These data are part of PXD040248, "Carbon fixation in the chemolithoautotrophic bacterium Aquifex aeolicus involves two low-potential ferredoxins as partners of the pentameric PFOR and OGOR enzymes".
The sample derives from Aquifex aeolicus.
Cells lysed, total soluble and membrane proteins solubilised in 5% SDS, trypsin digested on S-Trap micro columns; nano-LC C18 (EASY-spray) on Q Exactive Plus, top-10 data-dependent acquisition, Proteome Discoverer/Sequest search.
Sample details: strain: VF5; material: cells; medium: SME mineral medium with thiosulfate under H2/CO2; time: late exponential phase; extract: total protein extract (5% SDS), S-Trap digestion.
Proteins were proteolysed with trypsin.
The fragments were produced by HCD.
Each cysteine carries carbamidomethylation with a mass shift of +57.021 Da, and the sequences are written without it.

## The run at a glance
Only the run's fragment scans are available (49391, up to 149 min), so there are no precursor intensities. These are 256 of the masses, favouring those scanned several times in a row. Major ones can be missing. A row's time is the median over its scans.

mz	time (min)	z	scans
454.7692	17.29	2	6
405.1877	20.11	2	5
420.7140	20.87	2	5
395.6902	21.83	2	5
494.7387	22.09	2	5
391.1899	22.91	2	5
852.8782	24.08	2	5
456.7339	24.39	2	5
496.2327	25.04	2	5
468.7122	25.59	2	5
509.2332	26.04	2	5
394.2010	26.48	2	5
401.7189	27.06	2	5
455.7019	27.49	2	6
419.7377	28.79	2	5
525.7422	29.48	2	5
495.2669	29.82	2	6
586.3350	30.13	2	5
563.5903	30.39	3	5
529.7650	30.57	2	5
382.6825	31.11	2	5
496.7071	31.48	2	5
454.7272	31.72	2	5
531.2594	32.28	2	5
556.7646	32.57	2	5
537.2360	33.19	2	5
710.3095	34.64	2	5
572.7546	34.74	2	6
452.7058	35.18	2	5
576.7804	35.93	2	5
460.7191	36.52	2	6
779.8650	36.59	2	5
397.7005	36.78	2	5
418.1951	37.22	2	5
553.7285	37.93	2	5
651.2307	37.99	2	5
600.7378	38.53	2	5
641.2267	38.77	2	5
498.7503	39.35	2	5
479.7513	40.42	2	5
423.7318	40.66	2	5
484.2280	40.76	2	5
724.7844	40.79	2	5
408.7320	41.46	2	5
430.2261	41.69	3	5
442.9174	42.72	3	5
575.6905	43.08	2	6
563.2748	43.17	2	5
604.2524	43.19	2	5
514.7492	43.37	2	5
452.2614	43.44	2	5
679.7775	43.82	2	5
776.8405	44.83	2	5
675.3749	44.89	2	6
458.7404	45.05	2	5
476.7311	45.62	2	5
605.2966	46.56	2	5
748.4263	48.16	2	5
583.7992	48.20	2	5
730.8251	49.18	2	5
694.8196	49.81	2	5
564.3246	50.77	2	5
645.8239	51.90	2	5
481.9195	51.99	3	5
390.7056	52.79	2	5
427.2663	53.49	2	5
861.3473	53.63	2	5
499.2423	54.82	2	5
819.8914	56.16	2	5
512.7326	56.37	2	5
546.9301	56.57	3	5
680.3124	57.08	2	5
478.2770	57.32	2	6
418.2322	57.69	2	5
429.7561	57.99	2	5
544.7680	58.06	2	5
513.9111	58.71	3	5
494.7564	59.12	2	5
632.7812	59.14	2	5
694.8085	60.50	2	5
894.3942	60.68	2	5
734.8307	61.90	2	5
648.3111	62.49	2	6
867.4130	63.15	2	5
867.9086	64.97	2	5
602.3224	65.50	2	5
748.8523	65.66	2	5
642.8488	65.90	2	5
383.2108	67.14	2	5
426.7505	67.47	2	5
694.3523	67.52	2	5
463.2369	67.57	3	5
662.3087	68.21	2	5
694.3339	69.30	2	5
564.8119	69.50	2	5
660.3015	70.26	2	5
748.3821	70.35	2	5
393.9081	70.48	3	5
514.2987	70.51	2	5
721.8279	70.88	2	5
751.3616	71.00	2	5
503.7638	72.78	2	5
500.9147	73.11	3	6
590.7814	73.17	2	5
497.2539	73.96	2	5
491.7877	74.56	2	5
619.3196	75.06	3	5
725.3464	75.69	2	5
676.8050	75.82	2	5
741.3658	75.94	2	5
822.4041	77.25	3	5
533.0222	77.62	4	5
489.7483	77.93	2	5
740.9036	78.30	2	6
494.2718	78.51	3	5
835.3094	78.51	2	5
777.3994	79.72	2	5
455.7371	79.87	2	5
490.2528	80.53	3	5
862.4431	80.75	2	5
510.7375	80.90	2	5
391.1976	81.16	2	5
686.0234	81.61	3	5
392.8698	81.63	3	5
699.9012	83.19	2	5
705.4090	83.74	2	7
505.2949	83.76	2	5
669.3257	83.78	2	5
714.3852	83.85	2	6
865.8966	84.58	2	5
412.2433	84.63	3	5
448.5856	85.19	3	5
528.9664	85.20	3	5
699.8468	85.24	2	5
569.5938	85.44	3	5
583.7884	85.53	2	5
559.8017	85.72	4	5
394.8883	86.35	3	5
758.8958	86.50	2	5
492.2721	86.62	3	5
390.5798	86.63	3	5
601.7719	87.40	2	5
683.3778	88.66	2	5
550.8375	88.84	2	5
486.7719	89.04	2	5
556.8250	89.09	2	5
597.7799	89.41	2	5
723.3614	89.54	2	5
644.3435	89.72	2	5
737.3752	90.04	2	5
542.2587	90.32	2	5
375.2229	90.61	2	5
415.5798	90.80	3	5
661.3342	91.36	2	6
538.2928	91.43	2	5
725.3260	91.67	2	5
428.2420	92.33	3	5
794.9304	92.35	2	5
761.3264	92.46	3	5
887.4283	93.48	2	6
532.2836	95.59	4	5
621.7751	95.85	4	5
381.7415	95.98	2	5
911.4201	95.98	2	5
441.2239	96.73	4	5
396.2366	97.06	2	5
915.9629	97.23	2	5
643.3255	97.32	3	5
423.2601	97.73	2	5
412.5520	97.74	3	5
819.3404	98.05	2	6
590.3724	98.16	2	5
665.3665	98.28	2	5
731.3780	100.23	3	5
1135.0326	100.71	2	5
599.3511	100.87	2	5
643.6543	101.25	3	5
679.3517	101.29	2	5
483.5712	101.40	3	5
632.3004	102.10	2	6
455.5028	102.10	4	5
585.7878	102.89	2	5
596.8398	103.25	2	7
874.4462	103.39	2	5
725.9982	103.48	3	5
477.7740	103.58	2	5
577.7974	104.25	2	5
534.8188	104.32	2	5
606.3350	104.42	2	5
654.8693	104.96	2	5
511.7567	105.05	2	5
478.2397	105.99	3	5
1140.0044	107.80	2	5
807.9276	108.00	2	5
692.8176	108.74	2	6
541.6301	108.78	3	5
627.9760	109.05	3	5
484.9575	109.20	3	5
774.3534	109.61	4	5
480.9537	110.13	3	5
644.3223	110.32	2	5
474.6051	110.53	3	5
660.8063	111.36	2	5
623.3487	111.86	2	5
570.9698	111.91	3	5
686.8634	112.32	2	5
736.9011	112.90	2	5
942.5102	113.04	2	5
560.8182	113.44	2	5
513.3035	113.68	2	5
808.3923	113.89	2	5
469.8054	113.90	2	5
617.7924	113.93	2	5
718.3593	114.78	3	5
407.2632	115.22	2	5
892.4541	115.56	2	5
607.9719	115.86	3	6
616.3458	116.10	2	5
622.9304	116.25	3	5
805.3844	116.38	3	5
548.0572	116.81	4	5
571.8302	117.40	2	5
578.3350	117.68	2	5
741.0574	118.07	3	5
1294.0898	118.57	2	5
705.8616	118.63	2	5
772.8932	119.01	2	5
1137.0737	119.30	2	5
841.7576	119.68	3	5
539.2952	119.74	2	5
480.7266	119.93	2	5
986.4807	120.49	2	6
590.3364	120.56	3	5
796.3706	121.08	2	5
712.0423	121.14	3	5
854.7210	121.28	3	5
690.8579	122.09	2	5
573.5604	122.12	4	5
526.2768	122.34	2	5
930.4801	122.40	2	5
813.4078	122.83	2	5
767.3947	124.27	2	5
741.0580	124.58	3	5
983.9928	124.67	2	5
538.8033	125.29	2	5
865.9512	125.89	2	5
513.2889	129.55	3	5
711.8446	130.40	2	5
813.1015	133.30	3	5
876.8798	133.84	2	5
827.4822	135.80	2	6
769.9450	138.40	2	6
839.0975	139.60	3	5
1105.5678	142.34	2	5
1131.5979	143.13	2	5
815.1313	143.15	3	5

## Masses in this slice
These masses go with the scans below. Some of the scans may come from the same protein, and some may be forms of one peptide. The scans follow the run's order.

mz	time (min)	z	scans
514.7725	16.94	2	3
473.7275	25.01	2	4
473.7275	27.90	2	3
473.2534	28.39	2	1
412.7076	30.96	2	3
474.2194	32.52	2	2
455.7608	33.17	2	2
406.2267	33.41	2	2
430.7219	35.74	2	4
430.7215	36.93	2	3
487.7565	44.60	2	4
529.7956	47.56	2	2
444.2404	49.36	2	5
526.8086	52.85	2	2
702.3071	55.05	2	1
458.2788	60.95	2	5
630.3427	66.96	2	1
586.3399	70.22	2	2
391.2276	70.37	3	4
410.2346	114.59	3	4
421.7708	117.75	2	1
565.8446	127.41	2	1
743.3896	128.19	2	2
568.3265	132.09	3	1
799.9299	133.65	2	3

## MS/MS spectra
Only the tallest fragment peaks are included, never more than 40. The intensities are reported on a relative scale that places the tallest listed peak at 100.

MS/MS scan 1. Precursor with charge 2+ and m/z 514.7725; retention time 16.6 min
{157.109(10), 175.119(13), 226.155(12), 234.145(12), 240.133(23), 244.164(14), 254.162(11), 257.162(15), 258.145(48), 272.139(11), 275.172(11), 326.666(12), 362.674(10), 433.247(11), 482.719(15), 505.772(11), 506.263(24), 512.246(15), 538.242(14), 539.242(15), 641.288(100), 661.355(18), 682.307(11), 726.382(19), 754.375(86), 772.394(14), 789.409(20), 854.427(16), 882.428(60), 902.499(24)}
Fragment annotation: {"275.172": "y2", "254.162": "b2", "512.246": "b4", "641.288": "b5", "754.375": "b6", "882.428": "b7", "257.162": "y2-H2O", "258.145": "y2-NH3", "854.427": "y7-H2O", "726.382": "a6", "505.772": "precursor-H2O^2+", "506.263": "precursor-NH3^2+"}
Rank 1: RPEEEIQK
Match confidence: 99%

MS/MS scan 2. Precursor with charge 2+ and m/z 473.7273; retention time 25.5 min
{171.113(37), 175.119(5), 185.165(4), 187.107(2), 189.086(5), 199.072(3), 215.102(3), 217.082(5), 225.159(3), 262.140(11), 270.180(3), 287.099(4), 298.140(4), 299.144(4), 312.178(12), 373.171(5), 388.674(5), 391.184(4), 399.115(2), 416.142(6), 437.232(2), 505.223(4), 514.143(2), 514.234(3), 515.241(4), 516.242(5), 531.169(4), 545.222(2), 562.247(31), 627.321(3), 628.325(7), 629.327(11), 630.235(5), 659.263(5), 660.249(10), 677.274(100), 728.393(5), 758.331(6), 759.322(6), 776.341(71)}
Fragment annotation: {"262.140": "y2", "391.184": "y3", "505.223": "y4", "562.247": "y5", "677.274": "y6", "776.341": "y7", "388.674": "y7^2+", "171.113": "b2", "270.180": "b3", "373.171": "y3-H2O", "545.222": "y5-NH3", "659.263": "y6-H2O", "660.249": "y6-NH3", "758.331": "y7-H2O", "759.322": "y7-NH3", "187.107": "int(VD-CO)", "215.102": "int(VD)", "287.099": "int(DGN)", "416.142": "int(DGNE)"}
Rank 1: GIVDGNEDK
Match confidence: 99%

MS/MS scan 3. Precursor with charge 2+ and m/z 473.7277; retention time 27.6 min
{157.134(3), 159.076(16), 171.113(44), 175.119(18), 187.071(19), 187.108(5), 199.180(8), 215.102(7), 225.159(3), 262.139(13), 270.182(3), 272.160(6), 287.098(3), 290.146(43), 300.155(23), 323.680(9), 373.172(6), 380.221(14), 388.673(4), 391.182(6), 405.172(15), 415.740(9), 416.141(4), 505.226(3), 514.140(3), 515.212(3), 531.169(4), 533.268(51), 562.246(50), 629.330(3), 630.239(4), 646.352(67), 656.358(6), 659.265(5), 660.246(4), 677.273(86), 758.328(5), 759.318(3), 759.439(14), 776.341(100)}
Same precursor as scan 2, but 2 min later. The peaks in common include scan 2's b3, y2, y3, y4, y5, y6, y7 and y7^2+.
Fragment annotation: {"262.139": "y2", "391.182": "y3", "505.226": "y4", "562.246": "y5", "677.273": "y6", "776.341": "y7", "388.673": "y7^2+", "171.113": "b2", "270.182": "b3", "373.172": "y3-H2O", "659.265": "y6-H2O", "660.246": "y6-NH3", "758.328": "y7-H2O", "759.318": "y7-NH3", "187.108": "int(VD-CO)", "215.102": "int(VD)", "287.098": "int(DGN)", "416.141": "int(DGNE)"}
Rank 1: GIVDGNEDK
Match confidence: 99%

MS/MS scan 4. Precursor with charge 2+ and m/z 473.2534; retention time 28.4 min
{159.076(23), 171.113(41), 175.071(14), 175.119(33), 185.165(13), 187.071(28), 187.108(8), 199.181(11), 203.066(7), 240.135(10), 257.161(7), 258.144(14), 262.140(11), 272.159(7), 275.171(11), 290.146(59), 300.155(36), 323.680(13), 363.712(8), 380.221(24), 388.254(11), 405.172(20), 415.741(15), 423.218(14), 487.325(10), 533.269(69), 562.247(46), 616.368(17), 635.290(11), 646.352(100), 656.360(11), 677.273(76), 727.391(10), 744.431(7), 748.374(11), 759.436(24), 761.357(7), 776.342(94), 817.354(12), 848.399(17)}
Fragment annotation: {"175.119": "y1", "290.146": "y2", "405.172": "y3", "533.269": "y4", "646.352": "y5", "323.680": "y5^2+", "759.436": "y6", "380.221": "y6^2+", "415.741": "y7^2+", "187.071": "b2", "300.155": "b3", "656.360": "b6", "159.076": "a2", "272.159": "a3"}
Rank 1: DAIIKDDR
Match confidence: 99%

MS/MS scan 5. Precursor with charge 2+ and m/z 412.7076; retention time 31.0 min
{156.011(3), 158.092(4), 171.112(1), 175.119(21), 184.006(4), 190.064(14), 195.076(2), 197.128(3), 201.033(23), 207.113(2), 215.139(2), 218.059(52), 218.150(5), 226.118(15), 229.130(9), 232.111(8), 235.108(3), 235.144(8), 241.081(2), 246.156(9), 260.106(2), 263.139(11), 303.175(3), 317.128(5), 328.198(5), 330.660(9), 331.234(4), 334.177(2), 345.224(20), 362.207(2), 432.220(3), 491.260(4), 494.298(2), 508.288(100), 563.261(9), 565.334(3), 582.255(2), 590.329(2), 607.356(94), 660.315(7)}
Fragment annotation: nothing assigned
Rank 1: no peptide assigned

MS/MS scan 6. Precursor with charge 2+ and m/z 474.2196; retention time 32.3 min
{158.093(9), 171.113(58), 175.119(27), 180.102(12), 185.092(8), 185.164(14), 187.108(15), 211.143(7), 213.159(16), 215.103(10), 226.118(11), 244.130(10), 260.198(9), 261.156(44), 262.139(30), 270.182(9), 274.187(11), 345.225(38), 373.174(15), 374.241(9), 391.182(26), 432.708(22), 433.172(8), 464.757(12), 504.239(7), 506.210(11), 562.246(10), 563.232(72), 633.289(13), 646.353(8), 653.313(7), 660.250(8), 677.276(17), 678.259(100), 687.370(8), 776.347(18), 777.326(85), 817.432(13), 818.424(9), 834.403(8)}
Compared with scan 3, this peptide measures about 0.98 Da heavier. The peaks in common include that scan's b2, b3, y2 and y3. Shifted by that mass: that scan's y4 to 506.210, y5 to 563.232, y6 to 678.259, y7 to 777.326.
Fragment annotation: {"262.139": "y2", "391.182": "y3", "506.210": "y4", "563.232": "y5", "678.259": "y6", "777.326": "y7", "171.113": "b2", "270.182": "b3", "244.130": "y2-H2O", "373.174": "y3-H2O", "660.250": "y6-H2O", "185.164": "int(IV-CO)", "187.108": "int(VD-CO)", "213.159": "int(IV)", "215.103": "int(VD)"}
Rank 1: GIVDGN[Deamidated]EDK
Match confidence: 99%

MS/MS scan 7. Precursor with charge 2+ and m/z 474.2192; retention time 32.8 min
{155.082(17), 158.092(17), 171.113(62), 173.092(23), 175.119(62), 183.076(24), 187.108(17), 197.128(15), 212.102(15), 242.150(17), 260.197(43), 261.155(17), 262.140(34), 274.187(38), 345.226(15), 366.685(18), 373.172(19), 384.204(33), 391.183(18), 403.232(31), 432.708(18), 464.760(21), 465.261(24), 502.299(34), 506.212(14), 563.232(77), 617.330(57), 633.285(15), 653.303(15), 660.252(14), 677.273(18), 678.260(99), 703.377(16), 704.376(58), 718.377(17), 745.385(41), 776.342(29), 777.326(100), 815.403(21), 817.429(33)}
Same precursor as scan 6. Shared peaks include scan 6's b2, y2, y3, y4, y5, y6 and y7.
Fragment annotation: {"262.140": "y2", "391.183": "y3", "506.212": "y4", "563.232": "y5", "678.260": "y6", "777.326": "y7", "171.113": "b2", "373.172": "y3-H2O", "660.252": "y6-H2O"}
Rank 1: GIVDGN[Deamidated]EDK
Match confidence: 99%

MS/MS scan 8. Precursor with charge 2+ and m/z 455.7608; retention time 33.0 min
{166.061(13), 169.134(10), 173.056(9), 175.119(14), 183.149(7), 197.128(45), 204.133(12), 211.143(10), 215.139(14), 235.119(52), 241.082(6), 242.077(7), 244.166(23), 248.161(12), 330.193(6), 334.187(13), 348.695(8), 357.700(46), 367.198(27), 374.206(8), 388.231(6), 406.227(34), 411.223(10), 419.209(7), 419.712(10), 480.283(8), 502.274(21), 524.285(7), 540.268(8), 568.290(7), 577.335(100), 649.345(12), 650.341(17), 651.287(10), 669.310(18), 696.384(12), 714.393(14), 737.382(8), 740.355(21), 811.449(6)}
Fragment annotation: {"204.133": "y2", "367.198": "y3", "480.283": "y4", "577.335": "y5", "714.393": "y6", "357.700": "y6^2+", "811.449": "y7", "406.227": "y7^2+", "197.128": "b2", "334.187": "b3", "169.134": "a2", "183.149": "int(PI-CO)", "211.143": "int(PI)", "235.119": "int(PH)", "374.206": "int(PIY)"}
Rank 1: VPHPIYGK
Match confidence: 99%

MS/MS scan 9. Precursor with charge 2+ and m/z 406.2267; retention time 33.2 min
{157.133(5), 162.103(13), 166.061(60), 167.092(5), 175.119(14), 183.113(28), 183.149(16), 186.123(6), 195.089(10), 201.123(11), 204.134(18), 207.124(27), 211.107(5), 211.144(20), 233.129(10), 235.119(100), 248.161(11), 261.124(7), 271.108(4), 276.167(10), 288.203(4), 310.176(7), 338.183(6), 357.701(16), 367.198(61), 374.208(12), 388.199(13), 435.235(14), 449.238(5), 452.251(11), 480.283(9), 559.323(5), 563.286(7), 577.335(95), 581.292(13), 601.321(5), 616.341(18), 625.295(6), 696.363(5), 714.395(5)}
Against scan 8, this peptide measures about 99.07 Da lighter. Recurring here: scan 8's y2, y3, y4, y5, y6 and y6^2+. Shifted by that mass: that scan's b3 to 235.119 (b2 here).
Fragment annotation: {"204.134": "y2", "367.198": "y3", "480.283": "y4", "577.335": "y5", "714.395": "y6", "357.701": "y6^2+", "235.119": "b2", "186.123": "y2-H2O", "207.124": "a2", "183.149": "int(PI-CO)", "211.144": "int(PI)", "374.208": "int(PIY)"}
Rank 1: PHPIYGK
Match confidence: 99%

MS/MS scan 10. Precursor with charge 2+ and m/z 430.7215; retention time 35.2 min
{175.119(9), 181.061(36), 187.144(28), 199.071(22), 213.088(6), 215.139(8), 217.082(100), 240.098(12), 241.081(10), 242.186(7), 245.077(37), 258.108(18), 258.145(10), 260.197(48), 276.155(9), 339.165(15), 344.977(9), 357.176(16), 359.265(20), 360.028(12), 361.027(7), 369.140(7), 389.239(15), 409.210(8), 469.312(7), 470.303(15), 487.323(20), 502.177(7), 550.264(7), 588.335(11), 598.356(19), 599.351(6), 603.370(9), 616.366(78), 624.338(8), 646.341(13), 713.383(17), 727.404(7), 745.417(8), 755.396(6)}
Fragment annotation: {"260.197": "y2", "359.265": "y3", "487.323": "y4", "616.366": "y5", "245.077": "b2", "502.177": "b4", "242.186": "y2-H2O", "469.312": "y4-H2O", "598.356": "y5-H2O", "727.404": "y6-H2O", "217.082": "a2", "240.098": "int(EQ-H2O)", "258.108": "int(EQ)", "339.165": "int(EQV-H2O)", "357.176": "int(EQV)"}
Rank 1: DEEQVLK
Match confidence: 99%

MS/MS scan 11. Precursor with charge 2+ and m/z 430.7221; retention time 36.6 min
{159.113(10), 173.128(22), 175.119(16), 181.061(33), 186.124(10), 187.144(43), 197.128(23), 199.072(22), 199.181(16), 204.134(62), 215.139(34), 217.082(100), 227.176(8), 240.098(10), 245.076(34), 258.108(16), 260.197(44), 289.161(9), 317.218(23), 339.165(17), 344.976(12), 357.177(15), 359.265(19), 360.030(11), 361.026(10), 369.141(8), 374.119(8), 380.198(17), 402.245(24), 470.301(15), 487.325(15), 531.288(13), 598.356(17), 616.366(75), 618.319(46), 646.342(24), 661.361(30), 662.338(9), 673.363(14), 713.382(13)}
The same precursor as scan 10. Recurring here: scan 10's b2, y2, y3, y4 and y5.
Fragment annotation: {"260.197": "y2", "359.265": "y3", "487.325": "y4", "616.366": "y5", "245.076": "b2", "374.119": "b3", "470.301": "y4-NH3", "598.356": "y5-H2O", "217.082": "a2", "339.165": "int(EQV-H2O)", "357.177": "int(EQV)"}
Rank 1: DEEQVLK
Match confidence: 95%

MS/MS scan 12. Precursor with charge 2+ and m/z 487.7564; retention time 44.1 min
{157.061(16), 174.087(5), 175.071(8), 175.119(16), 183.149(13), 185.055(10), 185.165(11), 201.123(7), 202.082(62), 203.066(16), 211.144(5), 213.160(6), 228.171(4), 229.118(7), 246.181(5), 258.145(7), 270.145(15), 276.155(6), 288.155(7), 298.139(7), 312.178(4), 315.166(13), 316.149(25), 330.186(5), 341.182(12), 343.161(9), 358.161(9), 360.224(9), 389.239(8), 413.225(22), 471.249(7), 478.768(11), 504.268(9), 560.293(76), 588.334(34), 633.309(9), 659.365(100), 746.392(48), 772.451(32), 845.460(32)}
Fragment annotation: {"175.119": "y1", "312.178": "y2", "413.225": "y3", "560.293": "y4", "659.365": "y5", "330.186": "y5^2+", "772.451": "y6", "203.066": "b2", "316.149": "b3", "185.055": "b2-H2O", "298.139": "b3-H2O", "175.071": "a2", "288.155": "a3", "185.165": "int(IV-CO)", "201.123": "int(DI-CO)", "213.160": "int(IV)", "229.118": "int(DI)"}
Rank 1: SDIVFTHR
Match confidence: 99%

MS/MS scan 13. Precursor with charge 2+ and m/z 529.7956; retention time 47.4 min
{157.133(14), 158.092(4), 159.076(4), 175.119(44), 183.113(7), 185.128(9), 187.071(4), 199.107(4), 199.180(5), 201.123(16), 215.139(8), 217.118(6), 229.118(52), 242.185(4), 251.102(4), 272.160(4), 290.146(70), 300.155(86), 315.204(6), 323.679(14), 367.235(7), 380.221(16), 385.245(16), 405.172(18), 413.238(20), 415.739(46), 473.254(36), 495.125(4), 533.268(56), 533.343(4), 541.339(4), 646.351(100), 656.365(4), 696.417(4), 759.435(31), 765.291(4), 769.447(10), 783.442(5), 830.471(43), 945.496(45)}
Against scan 4, the neutral mass is about 113.08 Da heavier. Shared peaks include scan 4's y2, y3, y4, y5, y5^2+, y6, y6^2+ and y7^2+. Shifted by that mass: scan 4's b2 to 300.155 (b3 here), b3 to 413.238 (b4 here), b6 to 769.447 (b7 here).
Fragment annotation: {"175.119": "y1", "290.146": "y2", "405.172": "y3", "533.268": "y4", "646.351": "y5", "323.679": "y5^2+", "759.435": "y6", "380.221": "y6^2+", "830.471": "y7", "415.739": "y7^2+", "945.496": "y8", "473.254": "y8^2+", "229.118": "b2", "300.155": "b3", "413.238": "b4", "769.447": "b7", "158.092": "y1-NH3", "201.123": "a2", "272.160": "a3", "385.245": "a4", "157.133": "int(AI-CO)", "159.076": "int(DA-CO)", "185.128": "int(AI)", "187.071": "int(DA)", "242.185": "int(IK)"}
Rank 1: IDAIIKDDR
Match confidence: 99%

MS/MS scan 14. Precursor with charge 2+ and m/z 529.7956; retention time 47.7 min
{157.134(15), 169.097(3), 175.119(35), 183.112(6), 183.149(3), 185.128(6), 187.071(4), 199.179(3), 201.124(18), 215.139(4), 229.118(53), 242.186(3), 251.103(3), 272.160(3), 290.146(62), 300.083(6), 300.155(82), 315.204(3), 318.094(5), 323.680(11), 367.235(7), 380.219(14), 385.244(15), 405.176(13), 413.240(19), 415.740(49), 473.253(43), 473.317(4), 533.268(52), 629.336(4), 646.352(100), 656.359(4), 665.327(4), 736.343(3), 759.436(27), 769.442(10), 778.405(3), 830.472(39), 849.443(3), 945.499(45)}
Same precursor as scan 13 and at about the same time. Recurring here: that scan's y5, y5^2+, y6, y6^2+, y7, y7^2+, y8 and y8^2+.
Fragment annotation: {"175.119": "y1", "290.146": "y2", "405.176": "y3", "533.268": "y4", "646.352": "y5", "323.680": "y5^2+", "759.436": "y6", "380.219": "y6^2+", "830.472": "y7", "415.740": "y7^2+", "945.499": "y8", "473.253": "y8^2+", "229.118": "b2", "300.155": "b3", "413.240": "b4", "769.442": "b7", "201.124": "a2", "272.160": "a3", "385.244": "a4", "157.134": "int(AI-CO)", "185.128": "int(AI)", "187.071": "int(DA)", "242.186": "int(IK)"}
Rank 1: IDAIIKDDR
Match confidence: 99%

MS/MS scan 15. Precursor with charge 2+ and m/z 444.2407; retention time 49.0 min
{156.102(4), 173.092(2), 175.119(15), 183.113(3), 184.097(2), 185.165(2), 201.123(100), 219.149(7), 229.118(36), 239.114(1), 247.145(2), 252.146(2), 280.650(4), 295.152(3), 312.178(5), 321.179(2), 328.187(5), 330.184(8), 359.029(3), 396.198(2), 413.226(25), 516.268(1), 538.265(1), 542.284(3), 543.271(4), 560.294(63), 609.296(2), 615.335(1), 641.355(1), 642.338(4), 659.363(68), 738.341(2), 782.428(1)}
Relative to scan 12, this peptide measures about 87.03 Da lighter. Shared peaks include that scan's y1, y2, y3, y4, y5 and y5^2+. Moved by the same mass: that scan's b3 to 229.118 (b2 here).
Fragment annotation: {"175.119": "y1", "312.178": "y2", "413.226": "y3", "560.294": "y4", "280.650": "y4^2+", "659.363": "y5", "330.184": "y5^2+", "229.118": "b2", "328.187": "b3", "295.152": "y2-NH3", "396.198": "y3-NH3", "542.284": "y4-H2O", "543.271": "y4-NH3", "641.355": "y5-H2O", "642.338": "y5-NH3", "321.179": "y5-H2O^2+", "201.123": "a2", "219.149": "int(VF-CO)", "239.114": "int(TH)", "247.145": "int(VF)"}
Rank 1: DIVFTHR
Match confidence: 99%

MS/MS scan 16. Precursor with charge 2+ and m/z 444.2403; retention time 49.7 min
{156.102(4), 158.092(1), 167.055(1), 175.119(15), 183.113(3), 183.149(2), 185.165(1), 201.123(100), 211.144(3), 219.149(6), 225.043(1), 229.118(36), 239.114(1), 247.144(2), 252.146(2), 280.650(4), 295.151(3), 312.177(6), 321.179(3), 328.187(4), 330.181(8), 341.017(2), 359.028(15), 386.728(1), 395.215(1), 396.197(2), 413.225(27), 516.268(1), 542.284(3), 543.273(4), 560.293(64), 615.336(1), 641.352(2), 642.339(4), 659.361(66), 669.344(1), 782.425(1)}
The same precursor as scan 15. Recurring here: scan 15's b3, y1, y2, y3, y4, y4^2+, y5 and y5^2+.
Fragment annotation: {"175.119": "y1", "312.177": "y2", "413.225": "y3", "560.293": "y4", "280.650": "y4^2+", "659.361": "y5", "330.181": "y5^2+", "386.728": "y6^2+", "229.118": "b2", "328.187": "b3", "158.092": "y1-NH3", "295.151": "y2-NH3", "395.215": "y3-H2O", "396.197": "y3-NH3", "542.284": "y4-H2O", "641.352": "y5-H2O", "642.339": "y5-NH3", "321.179": "y5-H2O^2+", "201.123": "a2", "219.149": "int(VF-CO)", "239.114": "int(TH)", "247.144": "int(VF)"}
Rank 1: DIVFTHR
Match confidence: 99%

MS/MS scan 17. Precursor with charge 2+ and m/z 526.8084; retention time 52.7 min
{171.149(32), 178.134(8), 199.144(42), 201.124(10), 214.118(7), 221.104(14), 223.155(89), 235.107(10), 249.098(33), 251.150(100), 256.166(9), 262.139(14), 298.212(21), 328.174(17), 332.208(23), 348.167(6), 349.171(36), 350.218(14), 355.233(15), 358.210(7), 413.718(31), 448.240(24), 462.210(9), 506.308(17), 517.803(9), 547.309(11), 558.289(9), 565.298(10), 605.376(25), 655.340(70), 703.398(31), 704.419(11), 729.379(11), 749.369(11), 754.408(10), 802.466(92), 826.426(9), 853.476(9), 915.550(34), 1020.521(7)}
Fragment annotation: {"262.139": "y2", "349.171": "y3", "448.240": "y4", "547.309": "y5", "703.398": "y7", "802.466": "y8", "915.550": "y9", "251.150": "b2", "350.218": "b3", "506.308": "b5", "605.376": "b6", "332.208": "b3-H2O", "223.155": "a2", "517.803": "precursor-H2O^2+", "171.149": "int(VV-CO)", "199.144": "int(VV)", "256.166": "int(VGV)", "298.212": "int(VVV)", "355.233": "int(VGVV)"}
Rank 1: HLVGVVVSDK
Match confidence: 99%

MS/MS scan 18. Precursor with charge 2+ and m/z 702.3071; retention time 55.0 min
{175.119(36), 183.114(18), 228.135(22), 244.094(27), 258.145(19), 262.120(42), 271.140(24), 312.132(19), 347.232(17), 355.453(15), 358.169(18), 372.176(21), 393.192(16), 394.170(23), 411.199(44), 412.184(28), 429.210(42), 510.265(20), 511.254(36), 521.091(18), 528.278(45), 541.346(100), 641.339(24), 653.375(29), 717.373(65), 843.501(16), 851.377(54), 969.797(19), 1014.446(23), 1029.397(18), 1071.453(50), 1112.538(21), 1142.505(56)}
Fragment annotation: nothing assigned
Rank 1: unassigned

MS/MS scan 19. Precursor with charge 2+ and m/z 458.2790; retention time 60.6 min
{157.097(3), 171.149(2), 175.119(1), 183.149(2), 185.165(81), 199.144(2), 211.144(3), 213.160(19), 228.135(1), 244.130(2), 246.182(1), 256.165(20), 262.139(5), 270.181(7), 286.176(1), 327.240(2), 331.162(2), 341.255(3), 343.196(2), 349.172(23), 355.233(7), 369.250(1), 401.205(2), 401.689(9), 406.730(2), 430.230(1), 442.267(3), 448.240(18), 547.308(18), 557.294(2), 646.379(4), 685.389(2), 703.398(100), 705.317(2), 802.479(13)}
Compared with scan 17, this peptide measures about 137.06 Da lighter. Recurring here: that scan's y2, y3, y4, y5 and y7. Moved by the same mass: scan 17's b3 to 213.160 (b2 here), b5 to 369.250 (b4 here).
Fragment annotation: {"262.139": "y2", "349.172": "y3", "448.240": "y4", "547.308": "y5", "646.379": "y6", "703.398": "y7", "213.160": "b2", "270.181": "b3", "369.250": "b4", "244.130": "y2-H2O", "331.162": "y3-H2O", "430.230": "y4-H2O", "685.389": "y7-H2O", "343.196": "y7-H2O^2+", "185.165": "a2", "341.255": "a4", "157.097": "int(VG)", "171.149": "int(VV-CO)", "199.144": "int(VV)", "256.165": "int(VGV)", "286.176": "int(VVS)", "355.233": "int(VGVV)", "401.205": "int(VVSD)"}
Rank 1: LVGVVVSDK
Match confidence: 99%

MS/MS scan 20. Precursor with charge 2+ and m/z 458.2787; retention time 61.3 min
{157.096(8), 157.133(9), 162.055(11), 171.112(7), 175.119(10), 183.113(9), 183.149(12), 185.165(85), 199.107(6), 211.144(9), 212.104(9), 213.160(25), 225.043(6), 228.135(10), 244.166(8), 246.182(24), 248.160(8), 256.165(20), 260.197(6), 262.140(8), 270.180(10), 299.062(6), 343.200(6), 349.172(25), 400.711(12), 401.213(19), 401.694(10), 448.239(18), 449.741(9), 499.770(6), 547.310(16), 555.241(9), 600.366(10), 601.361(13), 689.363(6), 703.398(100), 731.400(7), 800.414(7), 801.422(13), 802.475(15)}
The same precursor as scan 19. The peaks in common include that scan's b2, b3, y2, y3, y4, y5 and y7.
Fragment annotation: {"262.140": "y2", "349.172": "y3", "448.239": "y4", "547.310": "y5", "703.398": "y7", "802.475": "y8", "213.160": "b2", "270.180": "b3", "343.200": "y7-H2O^2+", "185.165": "a2", "157.096": "int(VG)", "256.165": "int(VGV)"}
Rank 1: LVGVVVSDK
Match confidence: 99%

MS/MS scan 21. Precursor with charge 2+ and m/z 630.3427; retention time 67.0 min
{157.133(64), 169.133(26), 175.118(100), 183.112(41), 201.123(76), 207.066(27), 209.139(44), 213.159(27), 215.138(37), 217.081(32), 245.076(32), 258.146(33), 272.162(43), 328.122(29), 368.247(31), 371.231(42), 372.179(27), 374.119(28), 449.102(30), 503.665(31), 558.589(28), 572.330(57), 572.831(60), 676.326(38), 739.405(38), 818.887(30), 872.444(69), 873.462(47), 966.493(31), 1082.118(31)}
Fragment annotation: nothing assigned
Rank 1: no reliable match

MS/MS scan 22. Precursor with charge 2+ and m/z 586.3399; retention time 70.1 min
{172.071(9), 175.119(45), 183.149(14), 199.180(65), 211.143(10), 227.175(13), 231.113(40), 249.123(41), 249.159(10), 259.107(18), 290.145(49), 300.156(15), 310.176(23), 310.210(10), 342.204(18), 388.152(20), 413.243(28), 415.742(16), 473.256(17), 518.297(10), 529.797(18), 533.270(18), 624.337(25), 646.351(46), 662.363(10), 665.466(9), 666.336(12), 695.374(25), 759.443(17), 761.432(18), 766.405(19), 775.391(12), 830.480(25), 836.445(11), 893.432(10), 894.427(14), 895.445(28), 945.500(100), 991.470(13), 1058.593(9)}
Against scan 13, this peptide measures about 113.09 Da heavier. The peaks in common include that scan's y2, y4, y5, y6, y7, y7^2+, y8 and y8^2+. Shifted by that mass: that scan's b2 to 342.204 (b3 here), b3 to 413.243 (b4 here).
Fragment annotation: {"175.119": "y1", "290.145": "y2", "533.270": "y4", "646.351": "y5", "759.443": "y6", "830.480": "y7", "415.742": "y7^2+", "945.500": "y8", "473.256": "y8^2+", "1058.593": "y9", "529.797": "y9^2+", "227.175": "b2", "342.204": "b3", "413.243": "b4", "388.152": "y3-NH3", "199.180": "a2", "300.156": "int(IDA)"}
Rank 1: IIDAIIKDDR
Match confidence: 99%

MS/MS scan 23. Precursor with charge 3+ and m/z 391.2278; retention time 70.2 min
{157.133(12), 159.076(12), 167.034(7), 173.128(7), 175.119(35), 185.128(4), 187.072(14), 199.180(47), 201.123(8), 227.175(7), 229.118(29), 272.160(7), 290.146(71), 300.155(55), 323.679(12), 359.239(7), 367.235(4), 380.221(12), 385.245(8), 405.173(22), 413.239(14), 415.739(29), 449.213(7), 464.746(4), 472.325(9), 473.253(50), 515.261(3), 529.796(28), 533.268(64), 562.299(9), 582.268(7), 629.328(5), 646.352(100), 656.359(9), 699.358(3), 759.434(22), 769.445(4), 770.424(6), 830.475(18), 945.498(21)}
The same neutral mass as scan 22, at another charge and at about the same time. Recurring here: scan 22's y4, y5, y6, y7, y7^2+, y8, y8^2+ and y9^2+.
Fragment annotation: {"175.119": "y1", "290.146": "y2", "405.173": "y3", "533.268": "y4", "646.352": "y5", "323.679": "y5^2+", "759.434": "y6", "380.221": "y6^2+", "830.475": "y7", "415.739": "y7^2+", "945.498": "y8", "473.253": "y8^2+", "529.796": "y9^2+", "227.175": "b2", "413.239": "b4", "515.261": "y4-H2O", "629.328": "y5-NH3", "199.180": "a2", "385.245": "a4", "157.133": "int(AI-CO)", "159.076": "int(DA-CO)", "185.128": "int(AI)", "187.072": "int(DA)", "201.123": "int(ID-CO)", "229.118": "int(ID)", "300.155": "int(IDA)"}
Rank 1: IIDAIIKDDR
Match confidence: 99%

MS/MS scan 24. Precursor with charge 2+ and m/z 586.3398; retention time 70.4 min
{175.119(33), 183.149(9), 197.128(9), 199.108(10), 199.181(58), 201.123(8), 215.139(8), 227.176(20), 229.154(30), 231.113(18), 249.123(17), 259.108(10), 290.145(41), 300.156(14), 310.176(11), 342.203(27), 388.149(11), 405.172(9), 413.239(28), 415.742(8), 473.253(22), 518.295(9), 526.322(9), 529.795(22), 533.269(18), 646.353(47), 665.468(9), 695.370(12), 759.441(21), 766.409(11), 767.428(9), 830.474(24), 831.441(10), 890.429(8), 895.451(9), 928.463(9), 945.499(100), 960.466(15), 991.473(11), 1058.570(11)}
Same precursor as scan 22 and at about the same time. Shared peaks include that scan's y4, y5, y6, y7, y7^2+, y8, y8^2+ and y9^2+.
Fragment annotation: {"175.119": "y1", "290.145": "y2", "405.172": "y3", "533.269": "y4", "646.353": "y5", "759.441": "y6", "830.474": "y7", "415.742": "y7^2+", "945.499": "y8", "473.253": "y8^2+", "529.795": "y9^2+", "227.176": "b2", "342.203": "b3", "413.239": "b4", "526.322": "b5", "388.149": "y3-NH3", "928.463": "y8-NH3", "199.181": "a2", "300.156": "int(IDA)"}
Rank 1: IIDAIIKDDR
Match confidence: 99%

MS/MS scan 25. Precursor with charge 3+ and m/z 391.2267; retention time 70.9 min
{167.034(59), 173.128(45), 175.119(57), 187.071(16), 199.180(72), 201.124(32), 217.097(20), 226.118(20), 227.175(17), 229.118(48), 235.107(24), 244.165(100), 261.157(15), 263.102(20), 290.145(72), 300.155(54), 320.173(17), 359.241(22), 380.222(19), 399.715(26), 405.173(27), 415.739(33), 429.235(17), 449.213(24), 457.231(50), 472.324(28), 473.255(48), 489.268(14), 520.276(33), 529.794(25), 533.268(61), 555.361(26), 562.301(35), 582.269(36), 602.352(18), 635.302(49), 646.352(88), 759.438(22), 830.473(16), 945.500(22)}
The same precursor as scan 23. Recurring here: that scan's y5, y6, y6^2+, y7, y7^2+, y8, y8^2+ and y9^2+.
Fragment annotation: {"175.119": "y1", "290.145": "y2", "405.173": "y3", "533.268": "y4", "646.352": "y5", "759.438": "y6", "380.222": "y6^2+", "830.473": "y7", "415.739": "y7^2+", "945.500": "y8", "473.255": "y8^2+", "529.794": "y9^2+", "227.175": "b2", "199.180": "a2", "187.071": "int(DA)", "201.124": "int(ID-CO)", "229.118": "int(ID)", "300.155": "int(IDA)"}
Rank 1: IIDAIIKDDR
Match confidence: 99%

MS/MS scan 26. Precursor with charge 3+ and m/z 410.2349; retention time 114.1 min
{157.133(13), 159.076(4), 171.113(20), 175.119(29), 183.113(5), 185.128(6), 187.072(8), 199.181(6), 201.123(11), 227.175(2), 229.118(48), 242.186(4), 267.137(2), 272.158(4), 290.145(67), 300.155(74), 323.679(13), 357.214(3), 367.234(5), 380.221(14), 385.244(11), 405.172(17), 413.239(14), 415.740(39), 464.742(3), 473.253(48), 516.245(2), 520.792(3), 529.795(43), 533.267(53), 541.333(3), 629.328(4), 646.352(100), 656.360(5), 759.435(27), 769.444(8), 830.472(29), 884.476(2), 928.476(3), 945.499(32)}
Compared with scan 22, this peptide measures about 57.02 Da heavier. The peaks in common include that scan's y4, y5, y6, y7, y7^2+, y8, y8^2+ and y9^2+.
Fragment annotation: {"175.119": "y1", "290.145": "y2", "405.172": "y3", "533.267": "y4", "267.137": "y4^2+", "646.352": "y5", "323.679": "y5^2+", "759.435": "y6", "380.221": "y6^2+", "830.472": "y7", "415.740": "y7^2+", "945.499": "y8", "473.253": "y8^2+", "529.795": "y9^2+", "171.113": "b2", "516.245": "y4-NH3", "629.328": "y5-NH3", "928.476": "y8-NH3", "464.742": "y8-NH3^2+", "520.792": "y9-H2O^2+", "157.133": "int(AI-CO)", "159.076": "int(DA-CO)", "185.128": "int(AI)", "187.072": "int(DA)", "199.181": "int(II-CO)", "201.123": "int(ID-CO)", "227.175": "int(II)", "229.118": "int(ID)", "242.186": "int(IK)", "300.155": "int(IDA)", "357.214": "int(IKD)", "413.239": "int(IIDA)"}
Rank 1: GIIDAIIKDDR
Match confidence: 99%

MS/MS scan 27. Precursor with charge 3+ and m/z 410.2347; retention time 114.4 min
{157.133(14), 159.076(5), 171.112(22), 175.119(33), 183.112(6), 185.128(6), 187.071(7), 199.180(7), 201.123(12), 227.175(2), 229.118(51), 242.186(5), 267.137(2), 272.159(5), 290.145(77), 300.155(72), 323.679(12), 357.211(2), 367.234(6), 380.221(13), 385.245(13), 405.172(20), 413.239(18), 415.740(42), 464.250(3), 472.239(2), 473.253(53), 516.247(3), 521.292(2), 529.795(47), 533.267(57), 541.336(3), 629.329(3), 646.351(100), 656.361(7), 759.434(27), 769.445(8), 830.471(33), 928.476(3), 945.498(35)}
The same precursor as scan 26 and at about the same time. Shared peaks include that scan's y5^2+, y6, y6^2+, y7, y7^2+, y8, y8^2+ and y9^2+.
Fragment annotation: {"175.119": "y1", "290.145": "y2", "405.172": "y3", "533.267": "y4", "267.137": "y4^2+", "646.351": "y5", "323.679": "y5^2+", "759.434": "y6", "380.221": "y6^2+", "830.471": "y7", "415.740": "y7^2+", "945.498": "y8", "473.253": "y8^2+", "529.795": "y9^2+", "171.112": "b2", "629.329": "y5-NH3", "928.476": "y8-NH3", "464.250": "y8-H2O^2+", "157.133": "int(AI-CO)", "159.076": "int(DA-CO)", "185.128": "int(AI)", "187.071": "int(DA)", "199.180": "int(II-CO)", "201.123": "int(ID-CO)", "227.175": "int(II)", "229.118": "int(ID)", "242.186": "int(IK)", "300.155": "int(IDA)", "357.211": "int(IKD)", "413.239": "int(IIDA)", "472.239": "int(IKDD)"}
Rank 1: GIIDAIIKDDR
Match confidence: 99%

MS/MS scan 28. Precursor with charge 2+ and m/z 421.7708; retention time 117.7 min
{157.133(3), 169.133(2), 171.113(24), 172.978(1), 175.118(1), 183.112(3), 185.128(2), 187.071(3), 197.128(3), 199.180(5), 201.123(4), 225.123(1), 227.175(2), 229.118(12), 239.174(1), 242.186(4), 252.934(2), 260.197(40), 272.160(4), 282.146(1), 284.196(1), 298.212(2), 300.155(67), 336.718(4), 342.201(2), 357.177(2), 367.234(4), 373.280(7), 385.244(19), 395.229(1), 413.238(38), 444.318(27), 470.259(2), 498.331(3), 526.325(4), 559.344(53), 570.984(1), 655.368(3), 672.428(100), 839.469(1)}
Against scan 27, the neutral mass is about 386.16 Da lighter. The peaks in common include that scan's b2. Moved by the same mass, divided by the ion's charge: scan 27's y5 to 260.197 (y2 here), y6 to 373.280 (y3 here), y7 to 444.318 (y4 here), y8 to 559.344 (y5 here), y9^2+ to 336.718 (y6^2+ here).
Fragment annotation: {"260.197": "y2", "373.280": "y3", "444.318": "y4", "559.344": "y5", "672.428": "y6", "336.718": "y6^2+", "171.113": "b2", "284.196": "b3", "470.259": "b5", "242.186": "y2-H2O", "157.133": "int(AI-CO)", "185.128": "int(AI)", "187.071": "int(DA)", "199.180": "int(II-CO)", "201.123": "int(ID-CO)", "227.175": "int(II)", "229.118": "int(ID)", "298.212": "int(AII)", "300.155": "int(IDA)", "342.201": "int(IID)", "413.238": "int(IIDA)"}
Rank 1: GIIDAIIK
Match confidence: 99%

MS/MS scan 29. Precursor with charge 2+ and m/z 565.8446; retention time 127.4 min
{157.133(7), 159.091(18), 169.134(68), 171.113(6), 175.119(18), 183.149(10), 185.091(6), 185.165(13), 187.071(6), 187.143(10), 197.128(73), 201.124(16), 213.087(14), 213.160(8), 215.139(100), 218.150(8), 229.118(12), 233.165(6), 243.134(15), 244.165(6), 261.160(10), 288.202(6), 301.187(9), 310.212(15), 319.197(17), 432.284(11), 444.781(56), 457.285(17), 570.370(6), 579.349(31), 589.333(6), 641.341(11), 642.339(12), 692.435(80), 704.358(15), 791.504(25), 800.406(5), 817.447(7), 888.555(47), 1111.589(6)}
Fragment annotation: {"218.150": "y2", "319.197": "y3", "432.284": "y4", "579.349": "y5", "692.435": "y6", "791.504": "y7", "888.555": "y8", "444.781": "y8^2+", "243.134": "b2", "201.124": "y2-NH3", "301.187": "y3-H2O", "215.139": "a2", "169.134": "int(PV-CO)", "185.165": "int(VI-CO)", "197.128": "int(PV)", "213.160": "int(VI)", "233.165": "int(IF-CO)", "261.160": "int(IF)", "310.212": "int(IPV)"}
Rank 1: EIPVIFITAK
Match confidence: 99%

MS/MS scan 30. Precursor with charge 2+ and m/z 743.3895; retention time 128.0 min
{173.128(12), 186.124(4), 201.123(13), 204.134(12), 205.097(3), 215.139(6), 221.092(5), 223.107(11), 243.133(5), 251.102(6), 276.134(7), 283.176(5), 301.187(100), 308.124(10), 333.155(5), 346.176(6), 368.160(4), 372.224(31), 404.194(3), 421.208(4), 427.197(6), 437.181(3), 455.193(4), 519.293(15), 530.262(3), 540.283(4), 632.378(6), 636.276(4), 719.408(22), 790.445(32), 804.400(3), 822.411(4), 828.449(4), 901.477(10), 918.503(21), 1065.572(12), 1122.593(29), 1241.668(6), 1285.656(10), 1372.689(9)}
Fragment annotation: {"204.134": "y2", "301.187": "y3", "372.224": "y4", "519.293": "y5", "632.378": "y6", "719.408": "y7", "790.445": "y8", "918.503": "y9", "1065.572": "y10", "1122.593": "y11", "1285.656": "y12", "1372.689": "y13", "201.123": "b2", "421.208": "b4", "186.124": "y2-H2O", "283.176": "y3-H2O", "901.477": "y9-NH3", "346.176": "b3-H2O", "173.128": "a2", "205.097": "int(GF)", "221.092": "int(YG)", "223.107": "int(SY-CO)", "251.102": "int(SY)", "276.134": "int(FQ)", "308.124": "int(SYG)", "333.155": "int(GFQ)", "368.160": "int(YGF)", "404.194": "int(GFQA)", "455.193": "int(SYGF)"}
Rank 1: ISYGFQASLFAPGK
Match confidence: 99%

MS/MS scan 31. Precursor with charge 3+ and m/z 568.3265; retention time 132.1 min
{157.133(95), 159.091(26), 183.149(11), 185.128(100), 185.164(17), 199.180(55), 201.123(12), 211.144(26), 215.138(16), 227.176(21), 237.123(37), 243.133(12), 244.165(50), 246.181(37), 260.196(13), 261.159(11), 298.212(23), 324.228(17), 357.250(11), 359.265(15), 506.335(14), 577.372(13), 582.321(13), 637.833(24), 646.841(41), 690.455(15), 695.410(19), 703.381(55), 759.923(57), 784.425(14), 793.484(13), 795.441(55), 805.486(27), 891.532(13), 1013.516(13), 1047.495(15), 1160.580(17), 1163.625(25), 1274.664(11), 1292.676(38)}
Fragment annotation: {"246.181": "y2", "359.265": "y3", "506.335": "y4", "577.372": "y5", "690.455": "y6", "805.486": "y7", "1163.625": "y10", "582.321": "y10^2+", "1292.676": "y11", "646.841": "y11^2+", "703.381": "y12^2+", "759.923": "y13^2+", "795.441": "y14^2+", "185.128": "b2", "298.212": "b3", "1013.516": "b9", "1274.664": "y11-H2O", "637.833": "y11-H2O^2+", "157.133": "a2", "199.180": "int(LI-CO)", "215.138": "int(IE-CO)", "227.176": "int(LI)", "243.133": "int(IE)", "261.159": "int(FL)"}
Rank 1: IALIEDDKDLAFLVK
Match confidence: 99%

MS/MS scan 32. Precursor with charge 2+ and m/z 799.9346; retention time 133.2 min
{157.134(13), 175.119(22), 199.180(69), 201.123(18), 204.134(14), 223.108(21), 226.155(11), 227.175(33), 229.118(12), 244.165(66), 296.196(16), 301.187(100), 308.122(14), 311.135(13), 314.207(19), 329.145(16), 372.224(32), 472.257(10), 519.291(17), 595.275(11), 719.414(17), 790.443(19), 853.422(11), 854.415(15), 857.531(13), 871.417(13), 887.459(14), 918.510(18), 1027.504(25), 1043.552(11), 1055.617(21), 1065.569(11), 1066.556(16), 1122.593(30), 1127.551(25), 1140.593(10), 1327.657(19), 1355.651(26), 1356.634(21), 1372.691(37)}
Against scan 30, the neutral mass is about 113.09 Da heavier. Shared peaks include that scan's y4, y5, y7, y8, y9, y10, y11 and y13. Shifted by that mass: scan 30's b2 to 314.207 (b3 here).
Fragment annotation: {"204.134": "y2", "301.187": "y3", "372.224": "y4", "519.291": "y5", "719.414": "y7", "790.443": "y8", "918.510": "y9", "1065.569": "y10", "1122.593": "y11", "1372.691": "y13", "227.175": "b2", "314.207": "b3", "1355.651": "y13-NH3", "296.196": "b3-H2O", "199.180": "a2", "201.123": "int(IS)", "308.122": "int(SYG)"}
Rank 1: IISYGFQASLFAPGK
Match confidence: 99%
Apparently also in the isolation window: EAQMIGVYLFEDGK, 2+, precursor 800.39. Ions: b3 329.145, y5 595.275, y7 871.417, y9 1027.504, y10 1140.593

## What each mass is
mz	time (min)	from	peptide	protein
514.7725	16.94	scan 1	RPEEEIQK	rpsQ
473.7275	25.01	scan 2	GIVDGNEDK	Porin (O67714)
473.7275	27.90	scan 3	GIVDGNEDK	Porin (O67714)
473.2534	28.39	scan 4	DAIIKDDR	Porin (O67714)
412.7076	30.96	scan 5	unknown	-
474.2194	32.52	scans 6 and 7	GIVDGN[Deamidated]EDK	Porin (O67714)
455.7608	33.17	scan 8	VPHPIYGK	rpsQ
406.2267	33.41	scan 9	PHPIYGK	rpsQ
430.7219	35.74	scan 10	DEEQVLK	Porin (O67714)
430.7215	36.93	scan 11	DEEQVLK	Porin (O67714)
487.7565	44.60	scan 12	SDIVFTHR	Porin (O67714)
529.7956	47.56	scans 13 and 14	IDAIIKDDR	Porin (O67714)
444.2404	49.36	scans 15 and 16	DIVFTHR	Porin (O67714)
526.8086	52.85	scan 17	HLVGVVVSDK	rpsQ
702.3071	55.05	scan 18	unknown	-
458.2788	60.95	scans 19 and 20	LVGVVVSDK	rpsQ
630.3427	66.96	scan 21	unknown	-
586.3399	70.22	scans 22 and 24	IIDAIIKDDR	Porin (O67714)
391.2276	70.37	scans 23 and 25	IIDAIIKDDR	Porin (O67714)
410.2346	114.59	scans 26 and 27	GIIDAIIKDDR	Porin (O67714)
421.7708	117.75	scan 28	GIIDAIIK	Porin (O67714)
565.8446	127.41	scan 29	EIPVIFITAK	phoB
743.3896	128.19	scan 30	ISYGFQASLFAPGK	Porin (O67714)
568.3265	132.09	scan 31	IALIEDDKDLAFLVK	phoB
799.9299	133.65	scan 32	IISYGFQASLFAPGK	Porin (O67714)

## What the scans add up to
- Scans 1, 8, 9, 17, 19 and 20: 5 peptides of Small ribosomal subunit protein uS17 (rpsQ, O66439). These scans cover residues 16-25, 38-45 and 93-100 of its 107 residues.
- Scans 2, 3, 4, 6, 7, 10, 11, 12, 13, 14, 15, 16, 22, 23, 24, 25, 26, 27, 28, 30 and 32: 11 peptides of Porin (aq_1862, O67714). These scans cover residues 29-35, 40-67 and 80-94 of its 385 residues.
- Scans 29 and 31: 2 peptides of Transcriptional regulator (PhoB-like) (phoB, O66657). These scans cover residues 8-22 and 79-88 of its 228 residues.